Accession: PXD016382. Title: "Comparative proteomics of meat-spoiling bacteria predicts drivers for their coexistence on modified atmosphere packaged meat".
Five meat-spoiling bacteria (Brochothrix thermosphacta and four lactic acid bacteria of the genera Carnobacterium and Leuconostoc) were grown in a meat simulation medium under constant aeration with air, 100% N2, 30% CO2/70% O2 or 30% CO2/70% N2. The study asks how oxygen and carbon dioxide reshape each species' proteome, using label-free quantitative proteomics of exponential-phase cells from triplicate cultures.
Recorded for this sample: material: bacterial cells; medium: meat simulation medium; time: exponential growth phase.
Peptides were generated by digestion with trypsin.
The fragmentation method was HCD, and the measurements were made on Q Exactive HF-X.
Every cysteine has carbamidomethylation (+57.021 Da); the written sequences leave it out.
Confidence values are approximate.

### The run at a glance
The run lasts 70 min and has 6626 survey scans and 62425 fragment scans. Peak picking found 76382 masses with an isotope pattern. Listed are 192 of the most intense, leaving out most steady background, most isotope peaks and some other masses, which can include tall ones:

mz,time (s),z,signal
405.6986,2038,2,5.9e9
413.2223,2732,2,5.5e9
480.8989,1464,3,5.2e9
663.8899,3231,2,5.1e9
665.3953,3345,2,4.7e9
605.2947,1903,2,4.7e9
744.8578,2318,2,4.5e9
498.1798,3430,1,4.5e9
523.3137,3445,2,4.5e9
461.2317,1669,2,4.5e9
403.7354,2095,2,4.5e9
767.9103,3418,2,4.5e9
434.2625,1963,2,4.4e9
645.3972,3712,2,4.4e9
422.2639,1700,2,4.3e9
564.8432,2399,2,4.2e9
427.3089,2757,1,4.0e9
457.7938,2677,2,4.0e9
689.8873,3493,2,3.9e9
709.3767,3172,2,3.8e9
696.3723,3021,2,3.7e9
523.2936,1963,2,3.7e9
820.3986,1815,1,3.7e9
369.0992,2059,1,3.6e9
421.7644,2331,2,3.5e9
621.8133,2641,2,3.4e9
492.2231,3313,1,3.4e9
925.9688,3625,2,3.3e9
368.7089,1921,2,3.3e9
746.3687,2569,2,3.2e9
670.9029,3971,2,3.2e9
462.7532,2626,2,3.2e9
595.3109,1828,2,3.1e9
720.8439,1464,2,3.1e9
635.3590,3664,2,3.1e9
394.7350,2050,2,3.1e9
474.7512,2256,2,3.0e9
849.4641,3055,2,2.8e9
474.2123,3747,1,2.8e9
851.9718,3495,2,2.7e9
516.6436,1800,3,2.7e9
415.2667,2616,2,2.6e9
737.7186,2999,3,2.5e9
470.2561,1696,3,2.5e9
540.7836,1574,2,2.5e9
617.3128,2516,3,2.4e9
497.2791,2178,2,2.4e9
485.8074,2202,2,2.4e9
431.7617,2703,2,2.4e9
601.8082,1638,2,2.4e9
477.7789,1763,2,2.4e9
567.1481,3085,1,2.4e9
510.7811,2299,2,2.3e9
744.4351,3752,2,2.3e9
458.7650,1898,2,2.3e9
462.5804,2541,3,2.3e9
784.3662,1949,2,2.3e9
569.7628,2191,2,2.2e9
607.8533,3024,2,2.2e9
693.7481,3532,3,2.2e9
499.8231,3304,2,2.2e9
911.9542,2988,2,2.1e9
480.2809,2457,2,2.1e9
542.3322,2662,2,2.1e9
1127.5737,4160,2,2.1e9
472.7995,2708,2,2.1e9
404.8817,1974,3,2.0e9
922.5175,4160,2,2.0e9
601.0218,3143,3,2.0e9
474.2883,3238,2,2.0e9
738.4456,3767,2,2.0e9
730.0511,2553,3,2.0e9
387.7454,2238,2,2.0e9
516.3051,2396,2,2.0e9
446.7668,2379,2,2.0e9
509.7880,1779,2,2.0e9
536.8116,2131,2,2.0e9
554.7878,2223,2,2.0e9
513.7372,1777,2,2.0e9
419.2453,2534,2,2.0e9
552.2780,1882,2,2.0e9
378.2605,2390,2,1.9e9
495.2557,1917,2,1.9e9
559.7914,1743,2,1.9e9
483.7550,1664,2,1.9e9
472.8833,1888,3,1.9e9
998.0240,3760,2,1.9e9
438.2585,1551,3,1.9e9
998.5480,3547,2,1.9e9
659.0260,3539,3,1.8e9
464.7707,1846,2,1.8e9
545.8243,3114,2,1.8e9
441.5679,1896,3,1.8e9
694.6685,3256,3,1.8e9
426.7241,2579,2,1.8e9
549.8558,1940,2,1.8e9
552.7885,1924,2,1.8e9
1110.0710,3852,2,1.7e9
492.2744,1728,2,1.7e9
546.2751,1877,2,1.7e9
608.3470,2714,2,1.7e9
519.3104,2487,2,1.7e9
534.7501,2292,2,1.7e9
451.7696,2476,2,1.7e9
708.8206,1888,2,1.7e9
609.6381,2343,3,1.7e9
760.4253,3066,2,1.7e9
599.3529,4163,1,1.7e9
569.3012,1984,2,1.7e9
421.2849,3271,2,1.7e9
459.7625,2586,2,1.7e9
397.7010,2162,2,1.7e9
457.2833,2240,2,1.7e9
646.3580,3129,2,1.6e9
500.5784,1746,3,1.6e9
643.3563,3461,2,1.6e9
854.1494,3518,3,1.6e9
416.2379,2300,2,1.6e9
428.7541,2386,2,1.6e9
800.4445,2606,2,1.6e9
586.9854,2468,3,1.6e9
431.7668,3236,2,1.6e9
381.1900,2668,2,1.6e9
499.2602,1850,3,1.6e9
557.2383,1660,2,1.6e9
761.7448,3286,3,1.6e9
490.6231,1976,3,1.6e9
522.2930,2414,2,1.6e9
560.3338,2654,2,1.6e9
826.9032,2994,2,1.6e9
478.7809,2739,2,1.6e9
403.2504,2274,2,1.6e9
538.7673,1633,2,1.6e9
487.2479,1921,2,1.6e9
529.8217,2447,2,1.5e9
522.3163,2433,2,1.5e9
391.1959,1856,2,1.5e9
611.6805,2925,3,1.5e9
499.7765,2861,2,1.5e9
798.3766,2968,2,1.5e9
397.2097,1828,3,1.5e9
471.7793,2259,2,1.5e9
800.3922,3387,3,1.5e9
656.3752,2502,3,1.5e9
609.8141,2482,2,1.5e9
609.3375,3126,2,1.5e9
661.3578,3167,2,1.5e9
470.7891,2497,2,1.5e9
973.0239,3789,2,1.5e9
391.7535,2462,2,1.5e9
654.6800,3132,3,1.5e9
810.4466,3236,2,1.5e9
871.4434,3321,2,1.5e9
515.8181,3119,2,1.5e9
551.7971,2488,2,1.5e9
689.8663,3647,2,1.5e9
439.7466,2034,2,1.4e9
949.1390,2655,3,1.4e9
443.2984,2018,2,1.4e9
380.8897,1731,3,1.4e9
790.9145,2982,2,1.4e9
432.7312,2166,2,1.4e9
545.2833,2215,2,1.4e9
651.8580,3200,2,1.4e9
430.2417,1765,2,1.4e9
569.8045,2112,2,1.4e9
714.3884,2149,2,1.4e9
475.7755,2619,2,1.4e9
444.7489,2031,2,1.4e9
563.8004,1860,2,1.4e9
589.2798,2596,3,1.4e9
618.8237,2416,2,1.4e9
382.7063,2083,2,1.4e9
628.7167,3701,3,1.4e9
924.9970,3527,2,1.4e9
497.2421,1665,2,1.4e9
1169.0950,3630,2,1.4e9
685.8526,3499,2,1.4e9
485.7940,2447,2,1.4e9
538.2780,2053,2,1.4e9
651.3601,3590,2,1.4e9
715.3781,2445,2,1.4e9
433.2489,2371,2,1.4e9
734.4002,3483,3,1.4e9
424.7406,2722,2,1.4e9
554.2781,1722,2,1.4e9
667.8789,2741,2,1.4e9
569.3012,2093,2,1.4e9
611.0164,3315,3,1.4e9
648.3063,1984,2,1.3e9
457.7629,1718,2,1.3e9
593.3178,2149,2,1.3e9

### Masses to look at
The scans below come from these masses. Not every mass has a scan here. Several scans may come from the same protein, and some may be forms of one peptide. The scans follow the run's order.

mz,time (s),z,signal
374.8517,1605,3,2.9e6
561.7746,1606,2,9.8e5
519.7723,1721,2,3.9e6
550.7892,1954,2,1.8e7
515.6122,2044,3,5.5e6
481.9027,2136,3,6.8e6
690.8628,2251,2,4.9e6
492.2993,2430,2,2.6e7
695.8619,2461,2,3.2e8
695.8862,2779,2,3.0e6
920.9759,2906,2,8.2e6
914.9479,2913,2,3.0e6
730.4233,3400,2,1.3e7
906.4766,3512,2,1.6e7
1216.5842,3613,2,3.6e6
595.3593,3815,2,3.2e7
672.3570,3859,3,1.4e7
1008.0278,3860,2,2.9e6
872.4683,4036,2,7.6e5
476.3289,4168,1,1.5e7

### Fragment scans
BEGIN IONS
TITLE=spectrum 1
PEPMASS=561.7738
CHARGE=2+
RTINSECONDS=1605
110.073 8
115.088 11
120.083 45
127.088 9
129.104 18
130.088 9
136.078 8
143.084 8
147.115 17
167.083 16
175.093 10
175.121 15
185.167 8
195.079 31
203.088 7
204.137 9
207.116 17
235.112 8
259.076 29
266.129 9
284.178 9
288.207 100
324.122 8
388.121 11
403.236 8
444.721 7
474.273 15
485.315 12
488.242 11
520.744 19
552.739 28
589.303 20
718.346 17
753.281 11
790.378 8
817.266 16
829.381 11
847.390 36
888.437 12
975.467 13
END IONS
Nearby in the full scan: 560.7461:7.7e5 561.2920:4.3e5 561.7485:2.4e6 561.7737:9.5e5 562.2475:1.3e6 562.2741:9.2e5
Putative IDs:
* FSGM(+15.99)DSVVHK	strong, 90%
Protein: Cellulose biosynthesis cyclic di-GMP-binding regulatory protein BcsB (RAK27_11115, A0AAW9K010)
Fragment assignments: 120.08 (F immonium) | 129.10 (y1-H2O) | 147.12 (y1) | 207.12 (a2) | 975.47 (y9) | 888.44 (y8) | 488.24 (y9 2+) | 130.09 (y1-NH3) | 284.18 (y2) | 235.11 (b2) | 110.07 (H immonium) | 444.72 (y8 2+)
Likely also present: QM(+15.99)EEDADIR [z=2] - 175.12 (y1) | 288.21 (y2) | 403.24 (y3) | 474.27 (y4) | 589.30 (y5) | 718.35 (y6) | 847.39 (y7)

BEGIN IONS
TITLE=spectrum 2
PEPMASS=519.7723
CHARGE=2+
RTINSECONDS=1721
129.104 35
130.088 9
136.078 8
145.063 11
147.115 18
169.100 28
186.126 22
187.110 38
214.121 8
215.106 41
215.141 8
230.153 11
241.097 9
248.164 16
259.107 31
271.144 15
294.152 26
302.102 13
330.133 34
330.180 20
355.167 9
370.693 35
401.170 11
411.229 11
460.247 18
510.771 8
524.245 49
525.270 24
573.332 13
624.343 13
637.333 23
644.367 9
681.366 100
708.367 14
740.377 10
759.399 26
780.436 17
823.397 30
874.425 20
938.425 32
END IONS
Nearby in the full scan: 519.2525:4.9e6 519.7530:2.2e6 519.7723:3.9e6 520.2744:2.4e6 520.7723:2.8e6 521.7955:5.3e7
Putative IDs:
* GSNVGVNYTK	very strong, 99%
Protein: Cellulose biosynthesis cyclic di-GMP-binding regulatory protein BcsB (RAK27_11115, A0AAW9K010)
Fragment assignments: 681.37 (y6) | 129.10 (y1-H2O) | 259.11 (b3) | 525.27 (y4) | 147.12 (y1) | 780.44 (y7) | 248.16 (y2) | 271.14 (int(NVG)) | 624.34 (y5) | 411.23 (y3) | 145.06 (b2) | 230.15 (y2-H2O) | 130.09 (y1-NH3) | 241.10 (b3-H2O) | 510.77 (prec-H2O 2+) | 136.08 (Y immonium)
Likely also present: VDDAITEM(+15.99)K [z=2] - 215.11 (b2) | 294.15 (y2) | 330.13 (b3) | 401.17 (b4) | 524.25 (y4) | 637.33 (y5) | 708.37 (y6) | 823.40 (y7) | 938.43 (y8)

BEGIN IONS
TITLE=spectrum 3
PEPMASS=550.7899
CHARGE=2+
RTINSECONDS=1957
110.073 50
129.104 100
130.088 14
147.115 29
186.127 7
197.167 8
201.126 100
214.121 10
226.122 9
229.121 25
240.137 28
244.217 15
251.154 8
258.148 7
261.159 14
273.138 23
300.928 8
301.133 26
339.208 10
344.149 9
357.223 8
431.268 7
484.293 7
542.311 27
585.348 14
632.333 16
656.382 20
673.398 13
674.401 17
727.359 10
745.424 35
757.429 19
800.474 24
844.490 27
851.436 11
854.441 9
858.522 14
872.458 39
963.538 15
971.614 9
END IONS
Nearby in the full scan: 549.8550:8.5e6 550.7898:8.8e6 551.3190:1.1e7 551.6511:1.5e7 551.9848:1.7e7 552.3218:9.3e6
Putative IDs:
* DLDTATSHLK	very strong, 99%
Protein: Cellulose biosynthesis cyclic di-GMP-binding regulatory protein BcsB (RAK27_11115, A0AAW9K010)
Fragment assignments: 129.10 (y1-H2O) | 201.13 (a2) | 110.07 (H immonium) | 872.46 (y8) | 147.12 (y1) | 229.12 (b2) | 656.38 (y6) | 757.43 (y7) | 130.09 (y1-NH3) | 585.35 (y5) | 344.15 (b3) | 854.44 (y8-H2O) | 484.29 (y4)
Likely also present: HYGALQGLNK [z=2] - 261.16 (y2) | 301.13 (b2) | 431.27 (y4) | 727.36 (b7) | 800.47 (y8) | 963.54 (y9)

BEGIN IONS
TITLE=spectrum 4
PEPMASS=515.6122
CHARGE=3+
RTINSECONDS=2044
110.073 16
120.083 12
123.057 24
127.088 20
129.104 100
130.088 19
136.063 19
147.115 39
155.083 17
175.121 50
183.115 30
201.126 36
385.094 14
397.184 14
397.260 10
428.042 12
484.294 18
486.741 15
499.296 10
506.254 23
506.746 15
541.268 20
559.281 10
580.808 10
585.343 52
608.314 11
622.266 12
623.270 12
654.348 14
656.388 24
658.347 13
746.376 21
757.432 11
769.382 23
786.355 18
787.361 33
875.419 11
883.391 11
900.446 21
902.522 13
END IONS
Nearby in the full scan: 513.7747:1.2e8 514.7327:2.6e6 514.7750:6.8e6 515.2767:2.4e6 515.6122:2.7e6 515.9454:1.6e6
Putative IDs:
* EVSKDLDTATSHLK as its M+1 isotope	very strong, 99%
Protein: Cellulose biosynthesis cyclic di-GMP-binding regulatory protein BcsB (RAK27_11115, A0AAW9K010)
Fragment assignments: 129.10 (y1-H2O) | 585.34 (y5) | 147.12 (y1) | 201.13 (a2) | 656.39 (y6) | 769.38 (b7-H2O) | 541.27 (b5-H2O) | 130.09 (y1-NH3) | 484.29 (y4) | 110.07 (H immonium) | 654.35 (b6-H2O) | 658.35 (y12 2+) | 757.43 (y7) | 397.26 (y3) | 559.28 (b5)

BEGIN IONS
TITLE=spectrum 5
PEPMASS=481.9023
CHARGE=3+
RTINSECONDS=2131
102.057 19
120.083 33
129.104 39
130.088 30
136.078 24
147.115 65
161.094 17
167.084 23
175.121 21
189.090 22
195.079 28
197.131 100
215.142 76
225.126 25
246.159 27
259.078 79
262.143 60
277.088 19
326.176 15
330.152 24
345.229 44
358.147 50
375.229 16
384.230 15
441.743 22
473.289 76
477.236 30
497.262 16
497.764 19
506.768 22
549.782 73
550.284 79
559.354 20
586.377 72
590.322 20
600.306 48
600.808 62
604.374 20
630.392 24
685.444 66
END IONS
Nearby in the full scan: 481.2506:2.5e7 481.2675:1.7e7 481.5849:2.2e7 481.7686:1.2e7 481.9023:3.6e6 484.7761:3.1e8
Putative IDs:
* YDKDGAGFLSNEK	strong, 90%
Protein: Cellulose biosynthesis cyclic di-GMP-binding regulatory protein BcsB (RAK27_11115, A0AAW9K010)
Fragment assignments: 147.12 (y1) | 120.08 (F immonium) | 130.09 (y1-NH3) | 477.24 (y4) | 136.08 (Y immonium) | 590.32 (y5) | 102.06 (E immonium)

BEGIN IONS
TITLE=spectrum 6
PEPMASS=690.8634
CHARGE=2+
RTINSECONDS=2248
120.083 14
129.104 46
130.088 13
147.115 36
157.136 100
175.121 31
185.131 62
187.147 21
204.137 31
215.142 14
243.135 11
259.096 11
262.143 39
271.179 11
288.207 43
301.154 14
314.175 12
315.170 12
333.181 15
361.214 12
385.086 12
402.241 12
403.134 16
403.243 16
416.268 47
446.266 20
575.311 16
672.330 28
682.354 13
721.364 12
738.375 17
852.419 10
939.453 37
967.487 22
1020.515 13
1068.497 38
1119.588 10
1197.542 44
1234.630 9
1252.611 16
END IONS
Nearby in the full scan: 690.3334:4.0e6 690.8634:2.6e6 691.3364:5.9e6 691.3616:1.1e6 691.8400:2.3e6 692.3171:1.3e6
Putative IDs:
* KGDIGEATTFVDK	very strong, 99%
Protein: Cellulose biosynthesis cyclic di-GMP-binding regulatory protein BcsB (RAK27_11115, A0AAW9K010)
Fragment assignments: 129.10 (y1-H2O) | 262.14 (y2) | 147.12 (y1) | 967.49 (y9) | 1252.61 (y12) | 120.08 (F immonium) | 301.15 (b3) | 1020.52 (b10) | 130.09 (y1-NH3) | 682.35 (prec-NH3 2+) | 361.21 (y3) | 1119.59 (b11)
Likely also present: ALEESNYELEGK [z=2] - 185.13 (b2) | 204.14 (y2) | 314.18 (b3) | 333.18 (y3) | 446.27 (y4) | 575.31 (y5) | 738.38 (y6) | 852.42 (y7) | 939.45 (y8) | 1068.50 (y9) | 1197.54 (y10)

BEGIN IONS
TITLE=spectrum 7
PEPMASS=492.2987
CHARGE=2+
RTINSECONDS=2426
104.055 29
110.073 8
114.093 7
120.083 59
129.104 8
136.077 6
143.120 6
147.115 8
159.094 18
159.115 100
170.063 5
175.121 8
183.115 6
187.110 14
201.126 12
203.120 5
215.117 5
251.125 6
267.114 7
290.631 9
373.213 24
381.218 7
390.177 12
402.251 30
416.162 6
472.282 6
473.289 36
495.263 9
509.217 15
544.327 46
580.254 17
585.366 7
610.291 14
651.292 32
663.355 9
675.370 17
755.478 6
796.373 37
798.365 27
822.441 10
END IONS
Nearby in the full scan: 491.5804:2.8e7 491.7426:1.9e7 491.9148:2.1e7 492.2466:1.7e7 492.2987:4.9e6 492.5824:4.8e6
Putative IDs:
* EVAVIVPEK	strong, 90%
Protein: Cellulose biosynthesis cyclic di-GMP-binding regulatory protein BcsB (RAK27_11115, A0AAW9K010)
Fragment assignments: 373.21 (y3) | 201.13 (a2) | 129.10 (y1-H2O) | 147.12 (y1) | 381.22 (b4-H2O) | 585.37 (y5) | 755.48 (y7) | 472.28 (y4)
Likely also present: HEQNAAFMAAGIGR [z=3] - 175.12 (y1) | 267.11 (b2) | 402.25 (y4) | 473.29 (y5) | 509.22 (b4) | 544.33 (y6) | 580.25 (b5) | 651.29 (b6) | 675.37 (y7) | 798.37 (b7) | 822.44 (y8)

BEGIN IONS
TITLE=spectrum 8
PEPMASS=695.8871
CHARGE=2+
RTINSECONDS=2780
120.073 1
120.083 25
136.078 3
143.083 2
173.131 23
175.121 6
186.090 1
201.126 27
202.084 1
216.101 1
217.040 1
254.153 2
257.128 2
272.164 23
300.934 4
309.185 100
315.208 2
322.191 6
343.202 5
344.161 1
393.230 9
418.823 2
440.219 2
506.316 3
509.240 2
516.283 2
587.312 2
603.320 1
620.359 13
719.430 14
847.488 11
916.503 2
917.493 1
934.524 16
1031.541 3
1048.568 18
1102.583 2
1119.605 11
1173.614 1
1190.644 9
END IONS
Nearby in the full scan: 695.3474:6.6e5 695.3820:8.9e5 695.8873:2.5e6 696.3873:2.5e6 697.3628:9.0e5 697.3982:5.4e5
Putative IDs:
* SLAANSQVNLAFR	very strong, 99%
Protein: Cellulose biosynthesis cyclic di-GMP-binding regulatory protein BcsB (RAK27_11115, A0AAW9K010)
Fragment assignments: 201.13 (b2) | 120.08 (F immonium) | 272.16 (b3) | 173.13 (a2) | 1048.57 (y9) | 934.52 (y8) | 719.43 (y6) | 620.36 (y5) | 1119.61 (y10) | 847.49 (y7) | 1190.64 (y11) | 393.23 (y3) | 175.12 (y1) | 322.19 (y2) | 343.20 (b4) | 1031.54 (y9-NH3) | 506.32 (y4) | 143.08 (int(AA)) | 254.15 (b3-H2O) | 587.31 (y11-NH3 2+) | 1102.58 (y10-NH3) | 257.13 (int(AAN)) | 315.21 (a4) | 440.22 (b5-NH3) | 344.16 (int(AANS)) | 186.09 (int(AN)) | 1173.61 (y11-NH3) | 216.10 (int(SQ)) | 202.08 (int(NS)) | 917.49 (y8-NH3)

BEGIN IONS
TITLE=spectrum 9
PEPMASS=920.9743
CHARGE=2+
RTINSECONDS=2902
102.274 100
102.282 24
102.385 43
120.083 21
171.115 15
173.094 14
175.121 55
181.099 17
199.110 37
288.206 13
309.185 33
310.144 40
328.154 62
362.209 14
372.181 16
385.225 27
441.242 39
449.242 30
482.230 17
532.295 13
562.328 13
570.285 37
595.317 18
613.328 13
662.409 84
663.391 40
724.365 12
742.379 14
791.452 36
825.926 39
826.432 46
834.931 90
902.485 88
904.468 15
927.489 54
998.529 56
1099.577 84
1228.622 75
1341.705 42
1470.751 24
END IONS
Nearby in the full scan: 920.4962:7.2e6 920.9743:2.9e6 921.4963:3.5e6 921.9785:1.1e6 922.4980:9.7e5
Putative IDs:
* ATPTELETATYTLSGSAK	very strong, 99%
Protein: Cellulose biosynthesis cyclic di-GMP-binding regulatory protein BcsB (RAK27_11115, A0AAW9K010)
Fragment assignments: 834.93 (y16 2+) | 1099.58 (y11) | 1228.62 (y12) | 328.15 (int(PTE)) | 998.53 (y10) | 927.49 (y9) | 826.43 (y16-H2O 2+ isotope) | 1341.71 (y13) | 310.14 (int(PTE-H2O)) | 825.93 (y16-H2O 2+) | 441.24 (int(PTEL)) | 199.11 (int(TP)) | 570.29 (int(PTELE)) | 449.24 (y5) | 1470.75 (y14) | 595.32 (b6-H2O) | 482.23 (b5-H2O) | 181.10 (int(TP-H2O)) | 372.18 (int(ELE)) | 171.12 (int(TP-CO)) | 362.21 (y4) | 742.38 (b7) | 173.09 (b2) | 562.33 (y6) | 613.33 (b6) | 724.37 (b7-H2O)

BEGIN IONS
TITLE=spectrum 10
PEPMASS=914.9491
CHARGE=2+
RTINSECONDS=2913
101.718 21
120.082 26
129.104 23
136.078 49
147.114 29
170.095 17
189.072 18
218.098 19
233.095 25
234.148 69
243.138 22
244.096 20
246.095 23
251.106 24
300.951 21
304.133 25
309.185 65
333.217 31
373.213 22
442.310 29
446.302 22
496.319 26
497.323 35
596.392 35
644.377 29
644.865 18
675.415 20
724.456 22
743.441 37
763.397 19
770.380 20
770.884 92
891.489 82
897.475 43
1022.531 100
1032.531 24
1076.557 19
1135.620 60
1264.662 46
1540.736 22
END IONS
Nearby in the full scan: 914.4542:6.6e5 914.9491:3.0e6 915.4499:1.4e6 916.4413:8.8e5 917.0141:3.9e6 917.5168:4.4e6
Putative IDs:
* YSANEELMSETQLVSK	very strong, 99%
Protein: Cellulose biosynthesis cyclic di-GMP-binding regulatory protein BcsB (RAK27_11115, A0AAW9K010)
Fragment assignments: 1022.53 (y9) | 891.49 (y8) | 234.15 (y2) | 1135.62 (y10) | 136.08 (Y immonium) | 1264.66 (y11) | 333.22 (y3) | 147.11 (y1) | 233.10 (b2-H2O) | 304.13 (b3-H2O) | 251.11 (b2) | 129.10 (y1-H2O) | 243.14 (int(EL)) | 446.30 (y4) | 675.42 (y6) | 244.10 (int(NE))

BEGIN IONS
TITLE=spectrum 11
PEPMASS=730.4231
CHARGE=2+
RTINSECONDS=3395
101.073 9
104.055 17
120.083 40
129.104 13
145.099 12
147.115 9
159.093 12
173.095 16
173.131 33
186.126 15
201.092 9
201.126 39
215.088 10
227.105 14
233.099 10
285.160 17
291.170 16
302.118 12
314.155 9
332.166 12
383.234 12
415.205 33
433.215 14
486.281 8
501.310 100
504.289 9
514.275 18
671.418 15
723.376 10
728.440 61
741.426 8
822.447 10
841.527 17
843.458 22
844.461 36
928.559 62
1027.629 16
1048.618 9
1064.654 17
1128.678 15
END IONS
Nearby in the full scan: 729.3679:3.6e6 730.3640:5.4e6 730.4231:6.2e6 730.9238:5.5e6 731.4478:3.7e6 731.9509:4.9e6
Putative IDs:
* SLMTVSIGGIPIGSK	very strong, 99%
Protein: Cellulose biosynthesis cyclic di-GMP-binding regulatory protein BcsB (RAK27_11115, A0AAW9K010)
Fragment assignments: 501.31 (y5) | 928.56 (y10) | 728.44 (y8) | 201.13 (b2) | 415.21 (b4-H2O) | 173.13 (a2) | 514.28 (b5-H2O) | 841.53 (y9) | 104.06 (M immonium) | 291.17 (y3) | 1027.63 (y11) | 671.42 (y7) | 1128.68 (y12) | 433.22 (b4) | 129.10 (y1-H2O) | 332.17 (b3) | 233.10 (int(MT)) | 215.09 (int(MT-H2O)) | 314.16 (b3-H2O) | 147.12 (y1)

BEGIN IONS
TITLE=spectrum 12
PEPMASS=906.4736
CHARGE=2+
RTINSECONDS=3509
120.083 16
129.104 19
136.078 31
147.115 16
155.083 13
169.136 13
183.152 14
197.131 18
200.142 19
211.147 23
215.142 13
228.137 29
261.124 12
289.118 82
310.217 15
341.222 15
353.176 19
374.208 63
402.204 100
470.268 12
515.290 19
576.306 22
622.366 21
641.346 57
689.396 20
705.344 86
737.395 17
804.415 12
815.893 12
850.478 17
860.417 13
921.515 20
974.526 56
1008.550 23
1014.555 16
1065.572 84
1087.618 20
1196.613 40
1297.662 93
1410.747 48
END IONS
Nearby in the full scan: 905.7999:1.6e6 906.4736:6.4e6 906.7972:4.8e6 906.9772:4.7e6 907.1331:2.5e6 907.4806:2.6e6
Putative IDs:
* SSNIITMGSALDNTFIK	very strong, 99%
Protein: Cellulose biosynthesis cyclic di-GMP-binding regulatory protein BcsB (RAK27_11115, A0AAW9K010)
Fragment assignments: 402.20 (b4) | 1297.66 (y12) | 1065.57 (y10) | 289.12 (b3) | 374.21 (a4) | 1410.75 (y13) | 1196.61 (y11) | 228.14 (int(NI)) | 1008.55 (y9) | 622.37 (y5) | 921.52 (y8) | 515.29 (b5) | 200.14 (int(NI-CO)) | 129.10 (y1-H2O) | 197.13 (int(IT-H2O)) | 737.40 (y6) | 850.48 (y7) | 147.12 (y1) | 120.08 (F immonium) | 341.22 (int(NII)) | 215.14 (int(IT)) | 261.12 (a3)

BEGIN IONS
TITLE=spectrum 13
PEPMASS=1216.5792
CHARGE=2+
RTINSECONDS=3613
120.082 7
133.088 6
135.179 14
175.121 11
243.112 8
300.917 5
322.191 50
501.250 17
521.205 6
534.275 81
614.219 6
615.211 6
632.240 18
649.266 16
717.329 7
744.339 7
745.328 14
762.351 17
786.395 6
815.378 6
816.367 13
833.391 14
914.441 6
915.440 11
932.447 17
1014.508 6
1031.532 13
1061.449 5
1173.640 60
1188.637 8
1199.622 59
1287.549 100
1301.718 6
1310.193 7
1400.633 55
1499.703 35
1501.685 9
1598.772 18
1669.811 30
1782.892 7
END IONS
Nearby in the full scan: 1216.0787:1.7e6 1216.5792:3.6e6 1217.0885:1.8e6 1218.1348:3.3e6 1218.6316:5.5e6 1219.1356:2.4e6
Putative IDs:
* DGSFNQIAVVLPEEMNADYYR as its M+1 isotope	very strong, 99%
Protein: Cellulose biosynthesis cyclic di-GMP-binding regulatory protein BcsB (RAK27_11115, A0AAW9K010)
Fragment assignments: 1287.55 (y10) | 1400.63 (y11) | 1499.70 (y12) | 1669.81 (y14) | 1598.77 (y13) | 632.24 (b6-NH3) | 762.35 (b7) | 501.25 (y3) | 649.27 (b6) | 833.39 (b8) | 745.33 (b7-NH3) | 1031.53 (b10) | 816.37 (b8-NH3) | 915.44 (b9-NH3) | 175.12 (y1) | 243.11 (int(NQ)) | 120.08 (F immonium) | 1782.89 (y15) | 744.34 (b7-H2O) | 1014.51 (b10-NH3) | 914.44 (b9-H2O) | 815.38 (b8-H2O) | 521.21 (b5) | 1061.45 (y8)

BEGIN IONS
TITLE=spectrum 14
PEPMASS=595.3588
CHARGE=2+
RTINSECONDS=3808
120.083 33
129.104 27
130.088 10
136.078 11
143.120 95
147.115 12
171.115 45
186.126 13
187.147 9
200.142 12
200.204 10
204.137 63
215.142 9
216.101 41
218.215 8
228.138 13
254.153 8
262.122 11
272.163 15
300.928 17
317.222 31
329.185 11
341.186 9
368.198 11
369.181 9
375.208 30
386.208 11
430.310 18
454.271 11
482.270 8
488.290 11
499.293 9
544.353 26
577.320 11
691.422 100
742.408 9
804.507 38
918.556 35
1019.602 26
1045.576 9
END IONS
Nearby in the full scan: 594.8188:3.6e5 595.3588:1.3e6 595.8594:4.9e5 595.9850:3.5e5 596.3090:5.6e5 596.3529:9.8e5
Putative IDs:
* GLTNIFNLLGK	very strong, 99%
Protein: Cellulose biosynthesis cyclic di-GMP-binding regulatory protein BcsB (RAK27_11115, A0AAW9K010)
Fragment assignments: 691.42 (y6) | 143.12 (a2) | 204.14 (y2) | 171.12 (b2) | 216.10 (int(TN)) | 804.51 (y7) | 918.56 (y8) | 120.08 (F immonium) | 317.22 (y3) | 375.21 (int(NIF)) | 129.10 (y1-H2O) | 1019.60 (y9) | 544.35 (y5) | 430.31 (y4) | 272.16 (b3) | 186.13 (y2-H2O) | 228.14 (int(NI)) | 147.12 (y1) | 200.14 (int(NI-CO)) | 488.29 (int(IFNL)) | 368.20 (b4-H2O) | 386.21 (b4) | 329.19 (int(LTN)) | 262.12 (int(FN)) | 130.09 (y1-NH3) | 499.29 (b5) | 187.15 (int(LT-CO)) | 215.14 (int(LT)) | 369.18 (b4-NH3) | 482.27 (b5-NH3) | 254.15 (b3-H2O)

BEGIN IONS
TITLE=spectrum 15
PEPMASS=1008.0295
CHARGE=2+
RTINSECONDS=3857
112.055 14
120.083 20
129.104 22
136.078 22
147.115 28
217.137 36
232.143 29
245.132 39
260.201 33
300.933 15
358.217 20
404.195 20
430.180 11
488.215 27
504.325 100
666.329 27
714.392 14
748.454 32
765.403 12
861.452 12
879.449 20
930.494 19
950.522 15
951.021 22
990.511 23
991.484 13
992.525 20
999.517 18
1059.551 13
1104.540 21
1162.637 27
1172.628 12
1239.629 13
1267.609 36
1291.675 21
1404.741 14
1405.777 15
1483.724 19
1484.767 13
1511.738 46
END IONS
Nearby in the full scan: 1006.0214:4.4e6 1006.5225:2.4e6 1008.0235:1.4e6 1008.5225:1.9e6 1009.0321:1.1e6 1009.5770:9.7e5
Putative IDs:
* DRTDLLFENYPFPFLK	very strong, 99%
Protein: Cellulose biosynthesis cyclic di-GMP-binding regulatory protein BcsB (RAK27_11115, A0AAW9K010)
Fragment assignments: 504.33 (y4) | 1511.74 (b12) | 245.13 (int(PF)) | 1267.61 (b10) | 217.14 (int(PF-CO)) | 260.20 (y2) | 748.45 (y6) | 147.12 (y1) | 488.22 (b4) | 990.51 (b8) | 951.02 (y15 2+ isotope) | 136.08 (Y immonium) | 129.10 (y1-H2O) | 1104.54 (b9) | 120.08 (F immonium) | 358.22 (int(PFL)) | 999.52 (prec-NH3 2+) | 950.52 (y15 2+) | 714.39 (b6) | 861.45 (b7)
Likely also present: ENFGYLEGINLVYVGDGR [z=2] - 232.14 (y2) | 404.20 (y4) | 666.33 (y6) | 765.40 (y7) | 992.53 (y9) | 1162.64 (y11) | 1291.68 (y12)

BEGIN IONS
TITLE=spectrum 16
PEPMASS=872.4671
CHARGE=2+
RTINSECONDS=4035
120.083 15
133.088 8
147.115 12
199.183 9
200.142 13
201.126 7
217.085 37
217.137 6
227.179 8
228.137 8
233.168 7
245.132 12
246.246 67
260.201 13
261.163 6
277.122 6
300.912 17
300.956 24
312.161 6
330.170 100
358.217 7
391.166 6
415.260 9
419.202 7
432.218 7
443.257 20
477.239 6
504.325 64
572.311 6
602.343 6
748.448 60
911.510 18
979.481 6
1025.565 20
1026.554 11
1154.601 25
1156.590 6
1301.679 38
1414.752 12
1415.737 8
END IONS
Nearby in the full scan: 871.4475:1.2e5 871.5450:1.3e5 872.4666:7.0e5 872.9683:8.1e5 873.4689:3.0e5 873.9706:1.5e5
Relative to scan 15, this peptide measures about 271.12 Da lighter. Shared peaks include that scan's y1, y2, y4 and y6. Moved by the same mass: scan 15's b4 to 217.09 (b2 here), b6 to 443.26 (b4 here).
Putative IDs:
* TDLLFENYPFPFLK	very strong, 99%
Protein: Cellulose biosynthesis cyclic di-GMP-binding regulatory protein BcsB (RAK27_11115, A0AAW9K010)
Fragment assignments: 330.17 (b3) | 504.33 (y4) | 748.45 (y6) | 1301.68 (y10) | 217.09 (b2) | 1154.60 (y9) | 443.26 (b4) | 1025.57 (y8) | 911.51 (y7) | 120.08 (F immonium) | 260.20 (y2) | 147.12 (y1) | 1414.75 (y11) | 245.13 (int(PF)) | 199.18 (int(LL-CO)) | 415.26 (a4) | 227.18 (int(LL)) | 358.22 (int(PFL)) | 233.17 (int(LF-CO)) | 602.34 (int(PFPFL)) | 261.16 (int(LF)) | 572.31 (b5-H2O) | 391.17 (int(FEN)) | 312.16 (b3-H2O) | 217.14 (int(PF-CO)) | 277.12 (int(FE))

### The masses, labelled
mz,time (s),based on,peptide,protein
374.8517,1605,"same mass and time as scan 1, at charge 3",FSGM(+15.99)DSVVHK,Cellulose biosynthesis cyclic di-GMP-binding regulatory protein BcsB (A0AAW9K010)
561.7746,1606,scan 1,FSGM(+15.99)DSVVHK,Cellulose biosynthesis cyclic di-GMP-binding regulatory protein BcsB (A0AAW9K010)
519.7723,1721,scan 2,GSNVGVNYTK,Cellulose biosynthesis cyclic di-GMP-binding regulatory protein BcsB (A0AAW9K010)
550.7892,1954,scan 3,DLDTATSHLK,Cellulose biosynthesis cyclic di-GMP-binding regulatory protein BcsB (A0AAW9K010)
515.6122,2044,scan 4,EVSKDLDTATSHLK as its M+1 isotope,Cellulose biosynthesis cyclic di-GMP-binding regulatory protein BcsB (A0AAW9K010)
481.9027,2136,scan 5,YDKDGAGFLSNEK,Cellulose biosynthesis cyclic di-GMP-binding regulatory protein BcsB (A0AAW9K010)
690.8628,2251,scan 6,KGDIGEATTFVDK,Cellulose biosynthesis cyclic di-GMP-binding regulatory protein BcsB (A0AAW9K010)
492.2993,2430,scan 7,EVAVIVPEK,Cellulose biosynthesis cyclic di-GMP-binding regulatory protein BcsB (A0AAW9K010)
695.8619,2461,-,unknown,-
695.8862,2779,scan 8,SLAANSQVNLAFR,Cellulose biosynthesis cyclic di-GMP-binding regulatory protein BcsB (A0AAW9K010)
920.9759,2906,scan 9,ATPTELETATYTLSGSAK,Cellulose biosynthesis cyclic di-GMP-binding regulatory protein BcsB (A0AAW9K010)
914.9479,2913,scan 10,YSANEELMSETQLVSK,Cellulose biosynthesis cyclic di-GMP-binding regulatory protein BcsB (A0AAW9K010)
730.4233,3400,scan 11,SLMTVSIGGIPIGSK,Cellulose biosynthesis cyclic di-GMP-binding regulatory protein BcsB (A0AAW9K010)
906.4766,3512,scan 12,SSNIITMGSALDNTFIK,Cellulose biosynthesis cyclic di-GMP-binding regulatory protein BcsB (A0AAW9K010)
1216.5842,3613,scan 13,DGSFNQIAVVLPEEMNADYYR as its M+1 isotope,Cellulose biosynthesis cyclic di-GMP-binding regulatory protein BcsB (A0AAW9K010)
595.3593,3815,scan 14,GLTNIFNLLGK,Cellulose biosynthesis cyclic di-GMP-binding regulatory protein BcsB (A0AAW9K010)
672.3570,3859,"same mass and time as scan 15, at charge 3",DRTDLLFENYPFPFLK,Cellulose biosynthesis cyclic di-GMP-binding regulatory protein BcsB (A0AAW9K010)
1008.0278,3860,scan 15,DRTDLLFENYPFPFLK,Cellulose biosynthesis cyclic di-GMP-binding regulatory protein BcsB (A0AAW9K010)
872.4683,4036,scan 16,TDLLFENYPFPFLK,Cellulose biosynthesis cyclic di-GMP-binding regulatory protein BcsB (A0AAW9K010)
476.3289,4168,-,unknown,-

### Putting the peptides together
- Scans 1, 2, 3, 4, 5, 6, 7, 8, 9, 10, 11, 12, 13, 14, 15 and 16: 16 peptides of Cellulose biosynthesis cyclic di-GMP-binding regulatory protein BcsB (RAK27_11115, A0AAW9K010). These scans cover residues 154-163, 177-213, 293-322, 355-367, 377-391, 456-503, 526-542, 552-564 and 639-651 of its 693 residues.